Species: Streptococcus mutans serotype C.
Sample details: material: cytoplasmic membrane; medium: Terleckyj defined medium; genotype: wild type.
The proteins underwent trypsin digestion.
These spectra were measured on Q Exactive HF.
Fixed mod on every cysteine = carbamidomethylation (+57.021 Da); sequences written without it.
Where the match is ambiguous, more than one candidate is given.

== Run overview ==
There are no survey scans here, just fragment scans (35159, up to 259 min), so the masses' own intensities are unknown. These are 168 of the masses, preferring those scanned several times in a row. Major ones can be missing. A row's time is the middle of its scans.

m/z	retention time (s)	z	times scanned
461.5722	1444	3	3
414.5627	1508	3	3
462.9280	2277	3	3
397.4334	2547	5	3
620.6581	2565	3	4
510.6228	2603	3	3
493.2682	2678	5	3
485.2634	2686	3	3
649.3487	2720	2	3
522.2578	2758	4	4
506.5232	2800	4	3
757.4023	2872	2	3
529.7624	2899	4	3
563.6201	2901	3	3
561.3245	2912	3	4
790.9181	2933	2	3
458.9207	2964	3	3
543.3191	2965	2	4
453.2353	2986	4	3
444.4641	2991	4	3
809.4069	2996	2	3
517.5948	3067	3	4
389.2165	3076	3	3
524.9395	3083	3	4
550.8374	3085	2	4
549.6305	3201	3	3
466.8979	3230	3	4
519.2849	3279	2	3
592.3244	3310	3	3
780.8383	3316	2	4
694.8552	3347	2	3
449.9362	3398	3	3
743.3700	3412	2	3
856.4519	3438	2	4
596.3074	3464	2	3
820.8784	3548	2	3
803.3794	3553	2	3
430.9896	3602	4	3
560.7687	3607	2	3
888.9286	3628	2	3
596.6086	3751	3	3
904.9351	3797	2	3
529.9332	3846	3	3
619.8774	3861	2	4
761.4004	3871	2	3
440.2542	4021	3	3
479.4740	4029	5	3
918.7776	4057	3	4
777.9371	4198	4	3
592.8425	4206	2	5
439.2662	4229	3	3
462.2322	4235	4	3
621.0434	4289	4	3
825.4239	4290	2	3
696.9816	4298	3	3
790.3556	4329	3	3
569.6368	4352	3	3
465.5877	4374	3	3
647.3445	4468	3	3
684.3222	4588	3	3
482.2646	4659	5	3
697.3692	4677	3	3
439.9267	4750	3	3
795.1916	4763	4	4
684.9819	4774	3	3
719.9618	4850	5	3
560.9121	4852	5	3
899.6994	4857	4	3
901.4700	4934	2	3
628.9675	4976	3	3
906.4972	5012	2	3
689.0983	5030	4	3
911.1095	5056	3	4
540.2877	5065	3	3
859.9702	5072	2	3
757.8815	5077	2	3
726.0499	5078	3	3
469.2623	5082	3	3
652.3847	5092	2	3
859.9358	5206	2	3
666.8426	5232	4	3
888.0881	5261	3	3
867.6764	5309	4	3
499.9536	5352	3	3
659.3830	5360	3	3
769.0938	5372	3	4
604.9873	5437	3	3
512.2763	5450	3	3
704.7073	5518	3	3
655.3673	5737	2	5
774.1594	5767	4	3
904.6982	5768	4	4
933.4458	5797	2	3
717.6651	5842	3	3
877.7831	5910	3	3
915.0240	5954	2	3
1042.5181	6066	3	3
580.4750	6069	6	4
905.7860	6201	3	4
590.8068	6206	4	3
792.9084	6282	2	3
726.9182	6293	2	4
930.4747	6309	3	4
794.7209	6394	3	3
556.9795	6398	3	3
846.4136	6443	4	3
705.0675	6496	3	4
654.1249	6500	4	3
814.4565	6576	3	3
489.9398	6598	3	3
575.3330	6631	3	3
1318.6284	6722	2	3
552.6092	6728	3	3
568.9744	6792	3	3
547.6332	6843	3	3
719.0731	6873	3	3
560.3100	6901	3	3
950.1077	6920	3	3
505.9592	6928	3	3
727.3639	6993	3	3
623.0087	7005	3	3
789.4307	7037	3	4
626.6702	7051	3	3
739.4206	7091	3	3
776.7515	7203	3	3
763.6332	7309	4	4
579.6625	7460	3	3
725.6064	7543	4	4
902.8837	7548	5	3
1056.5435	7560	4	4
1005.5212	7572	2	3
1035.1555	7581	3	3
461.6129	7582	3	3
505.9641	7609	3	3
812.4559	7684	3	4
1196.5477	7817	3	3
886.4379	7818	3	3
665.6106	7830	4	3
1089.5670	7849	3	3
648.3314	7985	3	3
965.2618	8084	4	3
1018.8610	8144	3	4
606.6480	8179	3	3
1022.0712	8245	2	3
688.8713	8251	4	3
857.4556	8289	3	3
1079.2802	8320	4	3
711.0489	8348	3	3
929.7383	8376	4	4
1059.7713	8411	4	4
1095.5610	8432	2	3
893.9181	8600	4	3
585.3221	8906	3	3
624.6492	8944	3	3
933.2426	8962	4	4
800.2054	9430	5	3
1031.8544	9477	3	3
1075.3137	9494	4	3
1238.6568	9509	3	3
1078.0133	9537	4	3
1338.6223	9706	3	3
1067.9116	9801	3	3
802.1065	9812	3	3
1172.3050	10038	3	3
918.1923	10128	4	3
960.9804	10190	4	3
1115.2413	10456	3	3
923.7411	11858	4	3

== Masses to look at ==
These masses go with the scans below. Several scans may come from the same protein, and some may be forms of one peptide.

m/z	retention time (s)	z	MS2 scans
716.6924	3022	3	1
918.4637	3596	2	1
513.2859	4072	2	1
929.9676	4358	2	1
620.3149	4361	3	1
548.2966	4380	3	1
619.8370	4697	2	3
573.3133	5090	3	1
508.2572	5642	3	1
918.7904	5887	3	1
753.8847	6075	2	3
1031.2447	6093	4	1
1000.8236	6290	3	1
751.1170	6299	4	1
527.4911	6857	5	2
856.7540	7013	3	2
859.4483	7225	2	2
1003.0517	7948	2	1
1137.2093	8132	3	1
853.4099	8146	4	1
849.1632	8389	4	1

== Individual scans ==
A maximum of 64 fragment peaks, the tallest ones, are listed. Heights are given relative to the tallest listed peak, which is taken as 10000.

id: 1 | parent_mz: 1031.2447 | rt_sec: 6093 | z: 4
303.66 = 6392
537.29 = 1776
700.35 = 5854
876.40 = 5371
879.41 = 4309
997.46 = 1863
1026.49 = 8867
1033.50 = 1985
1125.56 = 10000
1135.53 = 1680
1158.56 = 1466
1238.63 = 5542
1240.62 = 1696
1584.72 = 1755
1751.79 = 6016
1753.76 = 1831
Candidate sequences:
1. IDVLHDDAFVISEEDGSTIALEPAYFDKTNDYPAGHR with an M+1 precursor [fairly confident]
Matched peaks:
ion	m/z
b10	1125.56
b9	1026.49
y15	1751.79
y6	700.35
b11	1238.63
y15++	876.40
b8	879.41
y17++	997.46
y5	537.29
y10	1158.56

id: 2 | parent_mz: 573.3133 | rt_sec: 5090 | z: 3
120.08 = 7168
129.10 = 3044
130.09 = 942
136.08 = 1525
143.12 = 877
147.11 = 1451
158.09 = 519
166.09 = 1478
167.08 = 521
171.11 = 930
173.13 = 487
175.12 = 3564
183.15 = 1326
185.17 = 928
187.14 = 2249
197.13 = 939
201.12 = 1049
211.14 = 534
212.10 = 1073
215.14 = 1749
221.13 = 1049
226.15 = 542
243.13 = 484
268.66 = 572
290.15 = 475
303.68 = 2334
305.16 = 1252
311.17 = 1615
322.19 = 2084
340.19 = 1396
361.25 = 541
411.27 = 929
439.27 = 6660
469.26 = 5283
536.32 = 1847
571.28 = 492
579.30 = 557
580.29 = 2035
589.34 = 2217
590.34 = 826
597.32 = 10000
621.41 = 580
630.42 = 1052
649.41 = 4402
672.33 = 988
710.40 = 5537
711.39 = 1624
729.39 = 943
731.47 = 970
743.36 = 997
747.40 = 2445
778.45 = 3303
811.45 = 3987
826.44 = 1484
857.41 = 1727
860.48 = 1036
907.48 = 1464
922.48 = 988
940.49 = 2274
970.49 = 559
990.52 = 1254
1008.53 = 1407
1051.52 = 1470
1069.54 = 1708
Candidate sequences:
1. KPNVPIEETLQFFR [confident]
Matched peaks:
ion	m/z
y4	597.32
immonium F	120.08
b4	439.27
y5	710.40
y3	469.26
b6	649.41
y6	811.45
y1	175.12
b7	778.45
y7	940.49
internal-TL-CO	187.14
y2	322.19
y4-NH3	580.29
b5	536.32
internal-TL	215.14
y8	1069.54
internal-PNV	311.17
y8-H2O	1051.52
b8	907.48
b9	1008.53
internal-PI-CO	183.15
b9-H2O	990.52
y2-NH3	305.16
internal-PN	212.10
y7-H2O	922.48
internal-VP	197.13
a4	411.27
a6	621.41
b5++	268.66
b2	226.15
internal-PI	211.14
y1-NH3	158.09
internal-IE	243.13

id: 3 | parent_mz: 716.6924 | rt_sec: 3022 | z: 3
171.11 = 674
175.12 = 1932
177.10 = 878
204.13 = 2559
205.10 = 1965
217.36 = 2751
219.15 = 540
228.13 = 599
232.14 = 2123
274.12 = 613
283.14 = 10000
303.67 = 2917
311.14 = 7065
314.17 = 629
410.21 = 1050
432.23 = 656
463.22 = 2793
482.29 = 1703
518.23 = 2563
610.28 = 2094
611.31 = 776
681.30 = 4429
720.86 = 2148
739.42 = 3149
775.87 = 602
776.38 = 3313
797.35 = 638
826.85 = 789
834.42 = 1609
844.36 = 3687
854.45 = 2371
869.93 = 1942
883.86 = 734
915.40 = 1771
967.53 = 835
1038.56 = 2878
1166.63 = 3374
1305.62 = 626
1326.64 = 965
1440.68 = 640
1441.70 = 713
Candidate sequences:
1. YFVAVQNCGAALDKEGHLR [confident]
Matched peaks:
ion	m/z
a2	283.14
b2	311.14
y11	1166.63
y14-NH3++	776.38
y6	739.42
y9	1038.56
y7	854.45
y13++	720.86
y16++	869.93
y1	175.12
y4	482.29
y15++	834.42
b3	410.21
y12	1326.64
y8	967.53
y13 isotope	1441.70
internal-VA	171.11
y13	1440.68
y14-H2O++	775.87
internal-VQ	228.13

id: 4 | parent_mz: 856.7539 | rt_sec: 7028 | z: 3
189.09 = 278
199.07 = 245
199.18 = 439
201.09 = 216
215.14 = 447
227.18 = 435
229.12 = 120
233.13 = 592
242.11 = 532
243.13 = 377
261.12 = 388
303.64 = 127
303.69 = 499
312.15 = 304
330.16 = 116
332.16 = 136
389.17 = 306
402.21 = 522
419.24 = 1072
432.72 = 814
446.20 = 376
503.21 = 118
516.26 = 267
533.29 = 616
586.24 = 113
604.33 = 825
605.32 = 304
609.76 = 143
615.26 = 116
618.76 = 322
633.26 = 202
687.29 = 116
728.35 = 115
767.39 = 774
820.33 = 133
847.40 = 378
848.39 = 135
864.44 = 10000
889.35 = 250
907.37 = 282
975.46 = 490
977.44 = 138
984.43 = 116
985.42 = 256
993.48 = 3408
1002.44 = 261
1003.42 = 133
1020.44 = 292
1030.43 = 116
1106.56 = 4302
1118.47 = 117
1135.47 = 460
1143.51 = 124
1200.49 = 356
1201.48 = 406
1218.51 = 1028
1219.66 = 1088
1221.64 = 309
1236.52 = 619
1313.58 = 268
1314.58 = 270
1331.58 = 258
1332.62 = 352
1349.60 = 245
Candidate sequences:
1. STAENTTDSLDTLIIEPYANPFR [confident]
Matched peaks:
ion	m/z
y7	864.44
y9	1106.56
y8	993.48
y3	419.24
b12-H2O	1218.51
y7++	432.72
y6	767.39
b12	1236.52
y4	533.29
internal-PY-CO	233.13
b3-H2O	242.11
y3-NH3	402.21
y8-H2O	975.46
b11	1135.47
internal-TL	215.14
internal-LI-CO	199.18
internal-LI	227.18
internal-PY	261.12
y7-NH3	847.40
internal-IE	243.13
internal-PYAN	446.20
b4	389.17
internal-LDT-H2O	312.15
b10	1020.44
b9	907.37
b2	189.09
y4-NH3	516.26
b10-H2O	1002.44
b13-H2O	1331.58
b9-H2O	889.35
b13	1349.60
internal-AE	201.09
internal-PYA	332.16
b8	820.33
b10-NH3	1003.42
internal-LD	229.12
b5	503.21
b7-H2O	687.29
internal-LDT	330.16
b6-H2O	586.24

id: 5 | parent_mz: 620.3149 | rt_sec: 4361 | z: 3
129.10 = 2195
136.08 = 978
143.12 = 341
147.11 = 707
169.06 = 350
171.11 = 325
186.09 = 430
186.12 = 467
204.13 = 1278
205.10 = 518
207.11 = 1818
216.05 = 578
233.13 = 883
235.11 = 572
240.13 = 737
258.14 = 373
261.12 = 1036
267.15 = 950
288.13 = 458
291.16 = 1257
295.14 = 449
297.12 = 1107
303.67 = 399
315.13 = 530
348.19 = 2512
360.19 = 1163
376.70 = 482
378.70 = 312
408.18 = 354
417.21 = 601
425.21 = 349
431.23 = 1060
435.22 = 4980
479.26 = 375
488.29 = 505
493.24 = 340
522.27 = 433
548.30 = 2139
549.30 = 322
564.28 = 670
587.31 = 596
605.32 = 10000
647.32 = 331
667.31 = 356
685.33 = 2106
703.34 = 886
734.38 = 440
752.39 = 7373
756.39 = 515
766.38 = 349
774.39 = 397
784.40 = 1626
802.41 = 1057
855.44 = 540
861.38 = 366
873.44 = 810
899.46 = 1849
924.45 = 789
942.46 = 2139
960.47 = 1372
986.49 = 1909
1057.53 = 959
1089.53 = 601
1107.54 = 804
Candidate sequences:
1. EGQKPYVASFFGLSGSGK [confident]
Matched peaks:
ion	m/z
y7	605.32
y8	752.39
y5	435.22
y4	348.19
y1-H2O	129.10
y6	548.30
b9-H2O	942.46
b6-H2O	685.33
y10	986.49
y9	899.46
internal-SF-CO	207.11
b7-H2O	784.40
b9	960.47
y2	204.13
y3	291.16
internal-PYV	360.19
b3-H2O	297.12
internal-PYVA	431.23
b7	802.41
internal-PY	261.12
immonium Y	136.08
y11	1057.53
internal-FF-CO	267.15
b6	703.34
internal-PY-CO	233.13
b8	873.44
b10	1107.54
internal-VAS-H2O	240.13
y1	147.11
y5-H2O	417.21
b10-H2O	1089.53
y7-H2O	587.31
internal-SF	235.11
b8-H2O	855.44
b3	315.13
internal-FG	205.10
internal-KPYV	488.29
y8++	376.70
y2-H2O	186.12
internal-FF	295.14
y8-H2O	734.38
b5-H2O	522.27
internal-GQ	186.09
internal-VAS	258.14
b2-H2O	169.06
b4-H2O	425.21
internal-VA-CO	143.12
b12-H2O++	647.32
internal-VA	171.11

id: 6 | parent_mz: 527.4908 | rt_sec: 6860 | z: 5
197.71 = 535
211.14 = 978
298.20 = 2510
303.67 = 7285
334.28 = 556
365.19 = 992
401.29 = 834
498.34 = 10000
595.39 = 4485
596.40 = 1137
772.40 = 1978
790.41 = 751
Candidate sequences:
1. INHPIQSIFWIMKDDSLPPLIR [tentative]
Matched peaks:
ion	m/z
y4	498.34
y5	595.39
y5++	298.20
b7-H2O	772.40
b3	365.19
internal-PI	211.14
y3	401.29
b7	790.41

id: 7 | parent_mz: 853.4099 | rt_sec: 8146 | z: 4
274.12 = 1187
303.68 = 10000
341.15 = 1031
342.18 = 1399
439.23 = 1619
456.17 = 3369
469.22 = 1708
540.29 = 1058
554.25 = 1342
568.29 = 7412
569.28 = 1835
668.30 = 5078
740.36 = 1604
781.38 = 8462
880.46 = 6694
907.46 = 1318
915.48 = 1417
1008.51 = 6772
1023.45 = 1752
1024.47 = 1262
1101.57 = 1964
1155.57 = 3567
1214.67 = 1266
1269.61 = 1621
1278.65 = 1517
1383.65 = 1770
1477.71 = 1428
Candidate sequences:
1. AHLM(+15.99)VPQDDINNLYSWLNNFQVLNDTYR with an M+1 precursor [leaning]
Matched peaks:
ion	m/z
y6	781.38
b5	568.29
y8	1008.51
y7	880.46
y5	668.30
y9	1155.57
internal-PQDD	456.17
y9-H2O++	569.28
y11	1383.65
b9	1023.45
b4	469.22
y10	1269.61
y3	439.23
y12-NH3++	740.36
b13	1477.71
internal-INN	342.18
y4	554.25
internal-SW	274.12

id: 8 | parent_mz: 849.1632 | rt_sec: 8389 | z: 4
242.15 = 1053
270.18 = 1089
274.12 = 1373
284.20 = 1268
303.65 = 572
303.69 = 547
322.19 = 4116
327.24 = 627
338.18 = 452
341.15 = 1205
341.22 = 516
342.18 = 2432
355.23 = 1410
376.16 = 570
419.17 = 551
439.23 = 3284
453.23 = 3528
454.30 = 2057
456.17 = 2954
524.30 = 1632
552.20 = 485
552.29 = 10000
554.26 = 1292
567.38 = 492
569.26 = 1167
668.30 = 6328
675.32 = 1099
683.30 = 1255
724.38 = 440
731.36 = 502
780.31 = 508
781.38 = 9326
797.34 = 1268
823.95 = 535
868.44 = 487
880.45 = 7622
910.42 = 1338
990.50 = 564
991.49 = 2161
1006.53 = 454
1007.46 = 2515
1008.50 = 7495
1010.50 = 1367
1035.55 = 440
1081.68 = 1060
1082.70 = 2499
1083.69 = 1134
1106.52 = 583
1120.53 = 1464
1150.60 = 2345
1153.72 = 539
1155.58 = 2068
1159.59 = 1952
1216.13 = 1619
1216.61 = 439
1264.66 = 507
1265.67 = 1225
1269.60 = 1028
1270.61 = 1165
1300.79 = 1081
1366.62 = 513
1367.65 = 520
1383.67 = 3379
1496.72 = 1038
Candidate sequences:
1. AHLMVPQDDINNLYSWLNNFQVLNDTYR [confident]
Matched peaks:
ion	m/z
b5	552.29
y6	781.38
y7	880.45
y8	1008.50
y5	668.30
b3	322.19
b4	453.23
y11	1383.67
y3	439.23
internal-PQDD	456.17
b9	1007.46
internal-INN	342.18
y8-NH3	991.49
y9	1155.58
a5	524.30
b10	1120.53
internal-SW	274.12
y4	554.26
internal-PQDDIN	683.30
internal-PQD	341.15
y10 isotope	1270.61
y12	1496.72
y10	1269.60
internal-NNF	376.16
y8-H2O	990.50
internal-QVL	341.22
y11-NH3	1366.62
b13++	731.36
y2	338.18

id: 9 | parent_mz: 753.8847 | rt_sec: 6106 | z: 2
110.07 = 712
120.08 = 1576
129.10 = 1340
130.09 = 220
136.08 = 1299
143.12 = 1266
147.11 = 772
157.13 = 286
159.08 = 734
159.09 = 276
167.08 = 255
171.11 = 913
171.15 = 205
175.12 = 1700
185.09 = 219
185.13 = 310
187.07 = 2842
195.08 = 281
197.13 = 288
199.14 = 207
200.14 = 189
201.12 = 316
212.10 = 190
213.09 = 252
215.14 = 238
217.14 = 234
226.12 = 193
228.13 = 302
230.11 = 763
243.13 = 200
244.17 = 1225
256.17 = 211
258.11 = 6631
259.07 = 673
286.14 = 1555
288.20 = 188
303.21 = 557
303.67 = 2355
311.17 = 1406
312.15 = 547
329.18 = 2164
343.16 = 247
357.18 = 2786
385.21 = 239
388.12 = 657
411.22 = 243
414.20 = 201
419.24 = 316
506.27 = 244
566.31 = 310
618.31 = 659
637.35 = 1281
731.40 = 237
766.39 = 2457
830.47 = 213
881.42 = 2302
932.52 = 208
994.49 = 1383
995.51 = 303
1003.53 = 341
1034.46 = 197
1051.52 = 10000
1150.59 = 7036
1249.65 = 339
Candidate sequences:
1. ADAVVGLDEAFMLR [confident]
Matched peaks:
ion	m/z
y9	1051.52
y10	1150.59
b3	258.11
b2	187.07
b4	357.18
y6	766.39
y7	881.42
a4	329.18
y1	175.12
immonium F	120.08
internal-DAV	286.14
y8	994.49
y5	637.35
internal-AV-CO	143.12
internal-AV	171.11
a3	230.11
a2	159.08
y11	1249.65
y3	419.24
y4	566.31
internal-DAVV	385.21
internal-VVG	256.17
internal-VV	199.14
internal-VV-CO	171.15
y2	288.20

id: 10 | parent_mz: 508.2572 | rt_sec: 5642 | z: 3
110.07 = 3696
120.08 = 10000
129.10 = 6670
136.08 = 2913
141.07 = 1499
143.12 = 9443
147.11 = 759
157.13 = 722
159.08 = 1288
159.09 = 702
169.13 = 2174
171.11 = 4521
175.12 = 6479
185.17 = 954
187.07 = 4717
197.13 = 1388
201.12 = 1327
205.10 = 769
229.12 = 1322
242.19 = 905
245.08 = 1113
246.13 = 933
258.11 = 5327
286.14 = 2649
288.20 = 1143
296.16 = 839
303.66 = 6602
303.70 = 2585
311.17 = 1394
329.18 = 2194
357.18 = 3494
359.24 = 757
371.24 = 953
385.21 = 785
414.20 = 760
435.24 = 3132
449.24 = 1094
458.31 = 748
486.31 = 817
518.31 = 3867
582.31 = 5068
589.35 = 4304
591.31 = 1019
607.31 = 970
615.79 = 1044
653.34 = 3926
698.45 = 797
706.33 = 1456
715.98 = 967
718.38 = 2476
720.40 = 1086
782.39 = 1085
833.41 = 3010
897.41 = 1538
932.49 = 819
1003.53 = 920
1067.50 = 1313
Against scan 9, this peptide measures about 15.99 Da heavier. Recurring here: scan 9's b2, b3, b4, y1 and y2. Moved by the same mass: that scan's y3 to 435.24, y4 to 582.31, y5 to 653.34, y6 to 782.39, y7 to 897.41.
Candidate sequences:
1. ADAVVGLDEAFM(+15.99)LR [confident]
Matched peaks:
ion	m/z
immonium F	120.08
y1	175.12
b3	258.11
y4	582.31
b2	187.07
y5-CH4SO	589.35
y5	653.34
y4-CH4SO	518.31
b4	357.18
y3	435.24
y7-CH4SO	833.41
internal-DAV	286.14
y6-CH4SO	718.38
a4	329.18
y7	897.41
a2	159.08
y2	288.20
y6	782.39
y3-CH4SO	371.24
y9-CH4SO	1003.53
internal-DAVV	385.21

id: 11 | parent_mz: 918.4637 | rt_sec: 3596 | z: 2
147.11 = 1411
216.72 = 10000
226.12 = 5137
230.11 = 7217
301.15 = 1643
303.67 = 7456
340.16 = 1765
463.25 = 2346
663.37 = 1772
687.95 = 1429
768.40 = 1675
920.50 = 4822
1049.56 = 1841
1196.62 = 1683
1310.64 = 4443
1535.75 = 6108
Candidate sequences:
1. TQAPQNFESGLSLTSQK [confident]
Matched peaks:
ion	m/z
b2	230.11
y14	1535.75
internal-PQ	226.12
y9	920.50
y12	1310.64
y4	463.25
y10	1049.56
y6	663.37
internal-PQN	340.16
y11	1196.62
y14++	768.40
b3	301.15
y1	147.11

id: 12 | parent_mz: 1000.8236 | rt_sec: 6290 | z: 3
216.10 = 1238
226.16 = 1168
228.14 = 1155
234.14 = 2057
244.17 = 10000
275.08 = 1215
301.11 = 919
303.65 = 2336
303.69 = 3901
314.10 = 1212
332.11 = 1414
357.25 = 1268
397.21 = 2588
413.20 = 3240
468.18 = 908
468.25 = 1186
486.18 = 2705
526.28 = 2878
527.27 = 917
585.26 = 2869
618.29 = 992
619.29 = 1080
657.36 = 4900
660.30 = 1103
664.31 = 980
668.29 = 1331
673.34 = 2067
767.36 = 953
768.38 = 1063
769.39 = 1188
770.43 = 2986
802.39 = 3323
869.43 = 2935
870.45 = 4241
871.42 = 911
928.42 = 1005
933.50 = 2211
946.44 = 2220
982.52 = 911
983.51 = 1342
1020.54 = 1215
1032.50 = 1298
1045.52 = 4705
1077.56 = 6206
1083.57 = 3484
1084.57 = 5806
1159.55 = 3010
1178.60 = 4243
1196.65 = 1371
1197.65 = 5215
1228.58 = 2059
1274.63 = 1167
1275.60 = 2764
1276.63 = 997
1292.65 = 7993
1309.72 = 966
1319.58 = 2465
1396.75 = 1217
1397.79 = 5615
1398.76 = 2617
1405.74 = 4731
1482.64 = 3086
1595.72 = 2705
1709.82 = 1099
Candidate sequences:
1. FQHLFESGVNCYIINTGSYLGQDIPK [confident]
Matched peaks:
ion	m/z
y2	244.17
y12	1292.65
y10	1077.56
y6	657.36
y13	1405.74
b9	1045.52
y11	1178.60
b6	802.39
b3	413.20
b12	1482.64
b10	1159.55
y7	770.43
b4	526.28
y12-NH3	1275.60
b13	1595.72
b11	1319.58
b8	946.44
y8	933.50
b5	673.34
y3	357.25
internal-NT	216.10
internal-NC	275.08
y9	1020.54
y2-H2O	226.16
y12-H2O	1274.63
internal-IN	228.14
b11++	660.30
b8-H2O	928.42
internal-GQD	301.11
Another precursor seems to contribute: DSEATVSLLTITSNVAYSK (2+), giving y2 234.14, b3 332.11, y3 397.21, y4 468.25, y9 982.52, y10 1083.57, y11 1196.65

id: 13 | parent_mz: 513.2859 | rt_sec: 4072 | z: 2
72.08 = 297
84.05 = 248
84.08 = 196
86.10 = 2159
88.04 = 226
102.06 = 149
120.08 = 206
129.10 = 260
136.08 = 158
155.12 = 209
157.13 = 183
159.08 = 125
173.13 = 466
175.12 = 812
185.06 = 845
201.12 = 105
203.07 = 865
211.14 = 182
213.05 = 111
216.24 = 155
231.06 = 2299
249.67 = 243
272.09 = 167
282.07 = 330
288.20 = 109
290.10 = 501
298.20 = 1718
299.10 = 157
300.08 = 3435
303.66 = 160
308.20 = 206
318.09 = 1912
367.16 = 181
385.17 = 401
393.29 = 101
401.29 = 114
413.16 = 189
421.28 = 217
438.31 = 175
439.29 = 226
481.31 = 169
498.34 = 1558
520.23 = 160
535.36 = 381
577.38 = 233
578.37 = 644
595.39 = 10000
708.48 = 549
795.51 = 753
Candidate sequences:
1. DDSLPPLIR [confident]
Matched peaks:
ion	m/z
y5	595.39
b3-H2O	300.08
b2	231.06
immonium L/I	86.10
b3	318.09
y5++	298.20
y4	498.34
a2	203.07
y1	175.12
y7	795.51
y5-NH3	578.37
y6	708.48
a3	290.10
internal-SL-CO	173.13
y4++	249.67
a1	88.04
internal-LPPL	421.28
internal-LPP	308.20
b4-H2O	413.16
internal-LP	211.14
y4-NH3	481.31
y3	401.29
b2-H2O	213.05
y2	288.20
internal-SL	201.12

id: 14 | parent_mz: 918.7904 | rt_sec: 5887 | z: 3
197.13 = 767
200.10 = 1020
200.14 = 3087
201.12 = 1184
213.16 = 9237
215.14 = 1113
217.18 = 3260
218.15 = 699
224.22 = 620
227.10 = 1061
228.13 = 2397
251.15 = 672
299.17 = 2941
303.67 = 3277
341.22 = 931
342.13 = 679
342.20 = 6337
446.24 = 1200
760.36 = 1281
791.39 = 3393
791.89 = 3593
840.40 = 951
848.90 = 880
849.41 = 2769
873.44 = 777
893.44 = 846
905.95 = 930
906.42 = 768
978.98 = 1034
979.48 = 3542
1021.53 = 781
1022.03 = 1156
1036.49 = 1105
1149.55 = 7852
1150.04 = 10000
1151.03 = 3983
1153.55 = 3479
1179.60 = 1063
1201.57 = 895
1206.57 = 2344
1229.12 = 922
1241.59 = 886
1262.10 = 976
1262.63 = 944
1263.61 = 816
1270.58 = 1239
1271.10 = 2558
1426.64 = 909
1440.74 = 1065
Candidate sequences: none found

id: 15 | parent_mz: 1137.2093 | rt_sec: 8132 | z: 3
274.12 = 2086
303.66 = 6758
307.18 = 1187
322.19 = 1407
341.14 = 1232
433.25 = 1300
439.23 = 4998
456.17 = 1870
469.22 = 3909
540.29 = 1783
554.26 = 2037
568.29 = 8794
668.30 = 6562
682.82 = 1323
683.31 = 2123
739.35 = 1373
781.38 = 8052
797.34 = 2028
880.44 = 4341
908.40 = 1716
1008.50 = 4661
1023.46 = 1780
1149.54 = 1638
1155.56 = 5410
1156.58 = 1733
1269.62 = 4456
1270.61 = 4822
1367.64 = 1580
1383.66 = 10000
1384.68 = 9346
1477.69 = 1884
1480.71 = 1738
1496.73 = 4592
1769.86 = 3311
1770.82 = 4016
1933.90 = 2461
Relative to scan 8, the neutral mass is about 15.98 Da heavier. Recurring here: scan 8's y4, y5, y6, y7, y8, y10, y11 and y12. Moved by the same mass, divided by the ion's charge: that scan's b5 to 568.29, b9 to 1023.46, b13++ to 739.35.
Candidate sequences:
1. AHLM(+15.99)VPQDDINNLYSWLNNFQVLNDTYR [confident]
Matched peaks:
ion	m/z
y11	1383.66
b5	568.29
y6	781.38
y5	668.30
y3	439.23
y10 isotope	1270.61
y8	1008.50
y12	1496.73
y10	1269.62
y7	880.44
b4	469.22
y14	1769.86
internal-SW	274.12
y4	554.26
b13	1477.69
internal-PQDD	456.17
b9	1023.46
b3	322.19
b13++	739.35
b12++	682.82

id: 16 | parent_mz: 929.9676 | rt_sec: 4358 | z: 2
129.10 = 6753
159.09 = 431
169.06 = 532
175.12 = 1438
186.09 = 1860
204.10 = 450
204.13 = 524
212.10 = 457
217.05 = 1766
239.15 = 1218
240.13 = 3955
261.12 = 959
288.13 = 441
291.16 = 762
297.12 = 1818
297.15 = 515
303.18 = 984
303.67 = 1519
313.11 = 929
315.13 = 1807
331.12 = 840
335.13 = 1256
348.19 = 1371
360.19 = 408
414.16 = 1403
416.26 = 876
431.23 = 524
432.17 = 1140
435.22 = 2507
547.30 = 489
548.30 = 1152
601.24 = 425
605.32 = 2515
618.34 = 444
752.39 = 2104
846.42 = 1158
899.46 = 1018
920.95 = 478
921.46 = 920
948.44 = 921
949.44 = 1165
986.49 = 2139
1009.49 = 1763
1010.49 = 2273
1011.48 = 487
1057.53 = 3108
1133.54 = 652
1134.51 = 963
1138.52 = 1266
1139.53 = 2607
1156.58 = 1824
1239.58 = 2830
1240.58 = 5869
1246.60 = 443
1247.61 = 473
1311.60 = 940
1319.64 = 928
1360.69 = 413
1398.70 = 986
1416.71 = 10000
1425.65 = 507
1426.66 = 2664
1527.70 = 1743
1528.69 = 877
Same neutral mass as scan 5, at another charge and at about the same time. The peaks in common include that scan's y4, y5, y6, y7, y8, y9, y10 and y11.
Candidate sequences:
1. EGQKPYVASFFGLSGSGK [confident]
Matched peaks:
ion	m/z
y14	1416.71
y1-H2O	129.10
y11	1057.53
y7	605.32
y5	435.22
y10	986.49
y8	752.39
y12	1156.58
b3-H2O	297.12
b3	315.13
y4	348.19
y6	548.30
y9	899.46
y14-H2O	1398.70
y13	1319.64
prec-NH3++	921.46
y3	291.16
b2-H2O	169.06
y2	204.13
internal-PYVA	431.23
prec-H2O++	920.95
internal-PYV	360.19
Another precursor seems to contribute: DSQTWTEYNNAMLQR (2+), giving y1 175.12, y2 303.18, b3 331.12, y3 416.26, b4 432.17, y4 547.30, y5 618.34, y7 846.42, y8 1009.49, y9 1138.52, y10 1239.58, y11 1425.65

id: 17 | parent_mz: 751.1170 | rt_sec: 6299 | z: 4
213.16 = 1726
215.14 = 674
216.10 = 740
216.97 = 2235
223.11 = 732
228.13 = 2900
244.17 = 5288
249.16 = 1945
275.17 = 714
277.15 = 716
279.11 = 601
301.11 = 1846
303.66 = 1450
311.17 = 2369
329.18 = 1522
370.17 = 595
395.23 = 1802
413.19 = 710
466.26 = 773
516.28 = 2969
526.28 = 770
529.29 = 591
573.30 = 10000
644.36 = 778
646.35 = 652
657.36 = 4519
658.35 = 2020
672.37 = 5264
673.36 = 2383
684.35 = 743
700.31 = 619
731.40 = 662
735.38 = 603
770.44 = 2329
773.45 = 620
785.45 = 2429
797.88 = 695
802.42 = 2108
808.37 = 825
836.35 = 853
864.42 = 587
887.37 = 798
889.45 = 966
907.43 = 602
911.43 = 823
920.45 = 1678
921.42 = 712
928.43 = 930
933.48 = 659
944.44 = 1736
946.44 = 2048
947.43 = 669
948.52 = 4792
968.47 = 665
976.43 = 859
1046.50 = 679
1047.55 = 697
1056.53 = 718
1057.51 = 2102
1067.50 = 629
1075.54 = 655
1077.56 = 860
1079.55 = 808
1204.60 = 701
Candidate sequences:
1. FQHLFESGVNCYIINTGSYLGQDIPK with an M+1 precursor [tentative]
2. FQHLFESGVN(+0.98)CYIINTGSYLGQDIPK [doubtful]
3. FQHLFESGVNCYIIN(+0.98)TGSYLGQDIPK [doubtful]
Either deamidation, or the instrument picked a heavier isotope.
Matched peaks under the best match:
ion	m/z
y2	244.17
y6	657.36
y7	770.44
b8	946.44
internal-GQD	301.11
y6++	329.18
b8-H2O	928.43
y10	1077.56
b4	526.28
y19++	1056.53
b3	413.19

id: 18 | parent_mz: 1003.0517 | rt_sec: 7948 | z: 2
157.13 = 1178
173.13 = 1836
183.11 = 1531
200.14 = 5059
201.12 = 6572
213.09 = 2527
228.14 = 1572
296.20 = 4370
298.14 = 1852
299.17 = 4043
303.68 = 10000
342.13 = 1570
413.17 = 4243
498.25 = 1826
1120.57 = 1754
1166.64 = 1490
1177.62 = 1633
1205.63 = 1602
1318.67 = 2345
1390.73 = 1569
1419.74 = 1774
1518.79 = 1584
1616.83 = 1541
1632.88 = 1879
Candidate sequences:
1. LSLPDEAISHLKDVLANLG [tentative]
Matched peaks:
ion	m/z
b2	201.12
b3-H2O	296.20
internal-PDEA	413.17
internal-LAN	299.17
a2	173.13
b13	1419.74
b14	1518.79
internal-PDE	342.13
b2-H2O	183.11
y11	1166.64

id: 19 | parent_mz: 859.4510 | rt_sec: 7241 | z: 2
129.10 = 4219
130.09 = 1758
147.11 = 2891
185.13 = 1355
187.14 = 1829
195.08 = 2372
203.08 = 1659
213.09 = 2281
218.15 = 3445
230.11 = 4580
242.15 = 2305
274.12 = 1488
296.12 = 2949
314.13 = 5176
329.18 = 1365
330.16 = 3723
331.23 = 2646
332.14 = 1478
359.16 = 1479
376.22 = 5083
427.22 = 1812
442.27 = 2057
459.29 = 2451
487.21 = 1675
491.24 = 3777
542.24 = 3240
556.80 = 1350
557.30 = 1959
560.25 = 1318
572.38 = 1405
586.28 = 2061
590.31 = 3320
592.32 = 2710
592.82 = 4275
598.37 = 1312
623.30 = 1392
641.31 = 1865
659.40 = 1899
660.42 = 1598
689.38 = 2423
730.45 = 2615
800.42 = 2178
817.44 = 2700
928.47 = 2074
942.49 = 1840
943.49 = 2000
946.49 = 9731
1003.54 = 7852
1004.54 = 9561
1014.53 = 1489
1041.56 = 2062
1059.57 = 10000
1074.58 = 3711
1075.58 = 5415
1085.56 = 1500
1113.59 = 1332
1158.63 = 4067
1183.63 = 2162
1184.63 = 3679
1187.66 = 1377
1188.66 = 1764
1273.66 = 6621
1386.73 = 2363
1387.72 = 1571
Candidate sequences:
1. ETTLDVIEQVVDGTAK [fairly confident]
Matched peaks:
ion	m/z
y10	1059.57
y9	946.49
y12	1273.66
b3-H2O	314.13
y4	376.22
internal-GTA	230.11
y1-H2O	129.10
y11	1158.63
y5	491.24
internal-TLD	330.16
y2	218.15
y6	590.31
b5-H2O	542.24
y1	147.11
y8	817.44
y7	689.38
b2-H2O	213.09
y8-NH3	800.42
y9-H2O	928.47
y10-H2O	1041.56
b6-H2O	641.31
b4-H2O	427.22
y1-NH3	130.09
b3	332.14
b5	560.25

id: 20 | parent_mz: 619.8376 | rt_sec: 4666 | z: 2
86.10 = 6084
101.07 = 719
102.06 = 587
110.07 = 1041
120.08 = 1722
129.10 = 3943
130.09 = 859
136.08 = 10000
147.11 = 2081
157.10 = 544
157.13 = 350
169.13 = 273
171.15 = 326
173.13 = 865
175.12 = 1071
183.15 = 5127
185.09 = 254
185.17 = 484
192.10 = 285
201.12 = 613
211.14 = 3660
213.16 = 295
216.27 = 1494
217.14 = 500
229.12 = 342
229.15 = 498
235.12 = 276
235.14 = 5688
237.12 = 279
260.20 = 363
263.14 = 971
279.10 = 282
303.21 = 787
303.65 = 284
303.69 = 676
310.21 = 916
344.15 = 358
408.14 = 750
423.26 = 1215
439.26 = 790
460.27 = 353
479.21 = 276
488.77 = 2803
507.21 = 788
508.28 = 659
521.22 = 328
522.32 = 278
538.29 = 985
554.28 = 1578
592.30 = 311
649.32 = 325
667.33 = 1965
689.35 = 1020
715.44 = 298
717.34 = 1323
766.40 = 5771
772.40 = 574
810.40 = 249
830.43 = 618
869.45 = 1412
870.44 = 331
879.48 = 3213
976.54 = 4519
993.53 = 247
Candidate sequences:
1. VYPLVEDYIK [confident]
Matched peaks:
ion	m/z
immonium Y	136.08
immonium L/I	86.10
y6	766.40
a2	235.14
internal-PL-CO	183.15
y8	976.54
y1-H2O	129.10
internal-PL	211.14
y7	879.48
y8++	488.77
y1	147.11
y5	667.33
internal-PLVED	554.28
internal-PLVEDY	717.34
y3	423.26
y4	538.29
b2	263.14
internal-PLV	310.21
y1-NH3	130.09
internal-PLVE	439.26
internal-VEDY	507.21
internal-EDY	408.14
internal-VE-CO	201.12
immonium E	102.06
internal-LV-CO	185.17
y2	260.20
internal-VED	344.15
internal-VE	229.12
internal-EDYI	521.22
y5-H2O	649.32
internal-LV	213.16
internal-DY	279.10

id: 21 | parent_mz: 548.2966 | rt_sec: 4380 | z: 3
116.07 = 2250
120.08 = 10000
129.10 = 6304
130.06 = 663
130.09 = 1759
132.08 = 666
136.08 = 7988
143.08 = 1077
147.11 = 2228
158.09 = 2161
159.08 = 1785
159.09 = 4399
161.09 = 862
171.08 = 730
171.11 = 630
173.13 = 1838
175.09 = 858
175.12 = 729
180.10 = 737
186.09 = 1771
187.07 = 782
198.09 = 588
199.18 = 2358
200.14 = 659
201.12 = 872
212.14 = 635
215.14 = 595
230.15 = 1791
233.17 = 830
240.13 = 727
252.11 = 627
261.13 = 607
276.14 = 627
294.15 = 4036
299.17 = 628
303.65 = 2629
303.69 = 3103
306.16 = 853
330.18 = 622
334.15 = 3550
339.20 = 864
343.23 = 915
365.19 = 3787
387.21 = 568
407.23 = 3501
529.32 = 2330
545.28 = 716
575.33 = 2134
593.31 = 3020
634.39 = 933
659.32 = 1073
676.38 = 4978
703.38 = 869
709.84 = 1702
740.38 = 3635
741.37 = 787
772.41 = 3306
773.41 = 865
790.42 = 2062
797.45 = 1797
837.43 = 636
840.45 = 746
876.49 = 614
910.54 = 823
Candidate sequences:
1. INHPIQSIFWIM(+15.99)K [confident]
Matched peaks:
ion	m/z
immonium F	120.08
y1-H2O	129.10
y5-CH4SO	676.38
immonium W	159.09
y2	294.15
b3	365.19
y5	740.38
y3	407.23
b7-H2O	772.41
y4	593.31
y4-CH4SO	529.32
y1	147.11
b5	575.33
b7	790.42
y2-CH4SO	230.15
y1-NH3	130.09
y3-CH4SO	343.23
b6	703.38
internal-PIQ	339.20
a2	200.14
y2-H2O	276.14
y7-CH4SO	876.49
b7-NH3++	387.21
Another precursor seems to contribute: NALYFLVQK (2+), giving b2 186.09, b3 299.17, y5 634.39, y6 797.45, y7 910.54

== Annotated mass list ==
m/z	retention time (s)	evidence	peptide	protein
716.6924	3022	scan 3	YFVAVQNCGAALDKEGHLR	phosphoenolpyruvate carboxykinase (ATP) (A0AAX1K3W5)
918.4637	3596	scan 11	TQAPQNFESGLSLTSQK	Uncharacterized protein (Q8DUU9)
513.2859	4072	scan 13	DDSLPPLIR	phosphoenolpyruvate carboxykinase (ATP) (A0AAX1K3W5)
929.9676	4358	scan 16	EGQKPYVASFFGLSGSGK	phosphoenolpyruvate carboxykinase (ATP) (A0AAX1K3W5)
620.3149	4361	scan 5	EGQKPYVASFFGLSGSGK	phosphoenolpyruvate carboxykinase (ATP) (A0AAX1K3W5)
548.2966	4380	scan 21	INHPIQSIFWIM(+15.99)K	phosphoenolpyruvate carboxykinase (ATP) (A0AAX1K3W5)
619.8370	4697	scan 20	VYPLVEDYIK	phosphoenolpyruvate carboxykinase (ATP) (A0AAX1K3W5)
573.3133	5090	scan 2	KPNVPIEETLQFFR	Uncharacterized protein (Q8DUU9)
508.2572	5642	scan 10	ADAVVGLDEAFM(+15.99)LR	phosphoenolpyruvate carboxykinase (ATP) (A0AAX1K3W5)
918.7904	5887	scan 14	no label	-
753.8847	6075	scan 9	ADAVVGLDEAFMLR	phosphoenolpyruvate carboxykinase (ATP) (A0AAX1K3W5)
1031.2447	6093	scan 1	IDVLHDDAFVISEEDGSTIALEPAYFDKTNDYPAGHR with an M+1 precursor	phosphoenolpyruvate carboxykinase (ATP) (A0AAX1K3W5)
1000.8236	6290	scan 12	FQHLFESGVNCYIINTGSYLGQDIPK	phosphoenolpyruvate carboxykinase (ATP) (A0AAX1K3W5)
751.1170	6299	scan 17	FQHLFESGVNCYIINTGSYLGQDIPK with an M+1 precursor (uncertain)	phosphoenolpyruvate carboxykinase (ATP) (A0AAX1K3W5)
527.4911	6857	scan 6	INHPIQSIFWIMKDDSLPPLIR (uncertain)	phosphoenolpyruvate carboxykinase (ATP) (A0AAX1K3W5), if the peptide is right
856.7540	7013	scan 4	STAENTTDSLDTLIIEPYANPFR	phosphoenolpyruvate carboxykinase (ATP) (A0AAX1K3W5)
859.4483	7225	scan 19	ETTLDVIEQVVDGTAK	phosphoenolpyruvate carboxykinase (ATP) (A0AAX1K3W5)
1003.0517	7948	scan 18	LSLPDEAISHLKDVLANLG (uncertain)	phosphoenolpyruvate carboxykinase (ATP) (A0AAX1K3W5), if the peptide is right
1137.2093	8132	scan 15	AHLM(+15.99)VPQDDINNLYSWLNNFQVLNDTYR	phosphoenolpyruvate carboxykinase (ATP) (A0AAX1K3W5)
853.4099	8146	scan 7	AHLM(+15.99)VPQDDINNLYSWLNNFQVLNDTYR with an M+1 precursor (uncertain)	phosphoenolpyruvate carboxykinase (ATP) (A0AAX1K3W5), if the peptide is right
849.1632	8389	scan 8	AHLMVPQDDINNLYSWLNNFQVLNDTYR	phosphoenolpyruvate carboxykinase (ATP) (A0AAX1K3W5)

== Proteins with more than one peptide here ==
- Scans 1, 3, 4, 5, 8, 9, 10, 12, 13, 15, 16, 17, 19, 20 and 21: 11 peptides of phosphoenolpyruvate carboxykinase (ATP) (IGS65_001645, A0AAX1K3W5). These scans cover residues 123-164, 246-263, 277-313, 317-335, 362-383 and 402-476 of its 546 residues. Scans 6, 7 and 18 may belong here too.
- Scans 2 and 11: 2 peptides of Uncharacterized protein (SMU_794, Q8DUU9). These scans cover residues 10-26 and 92-105 of its 125 residues.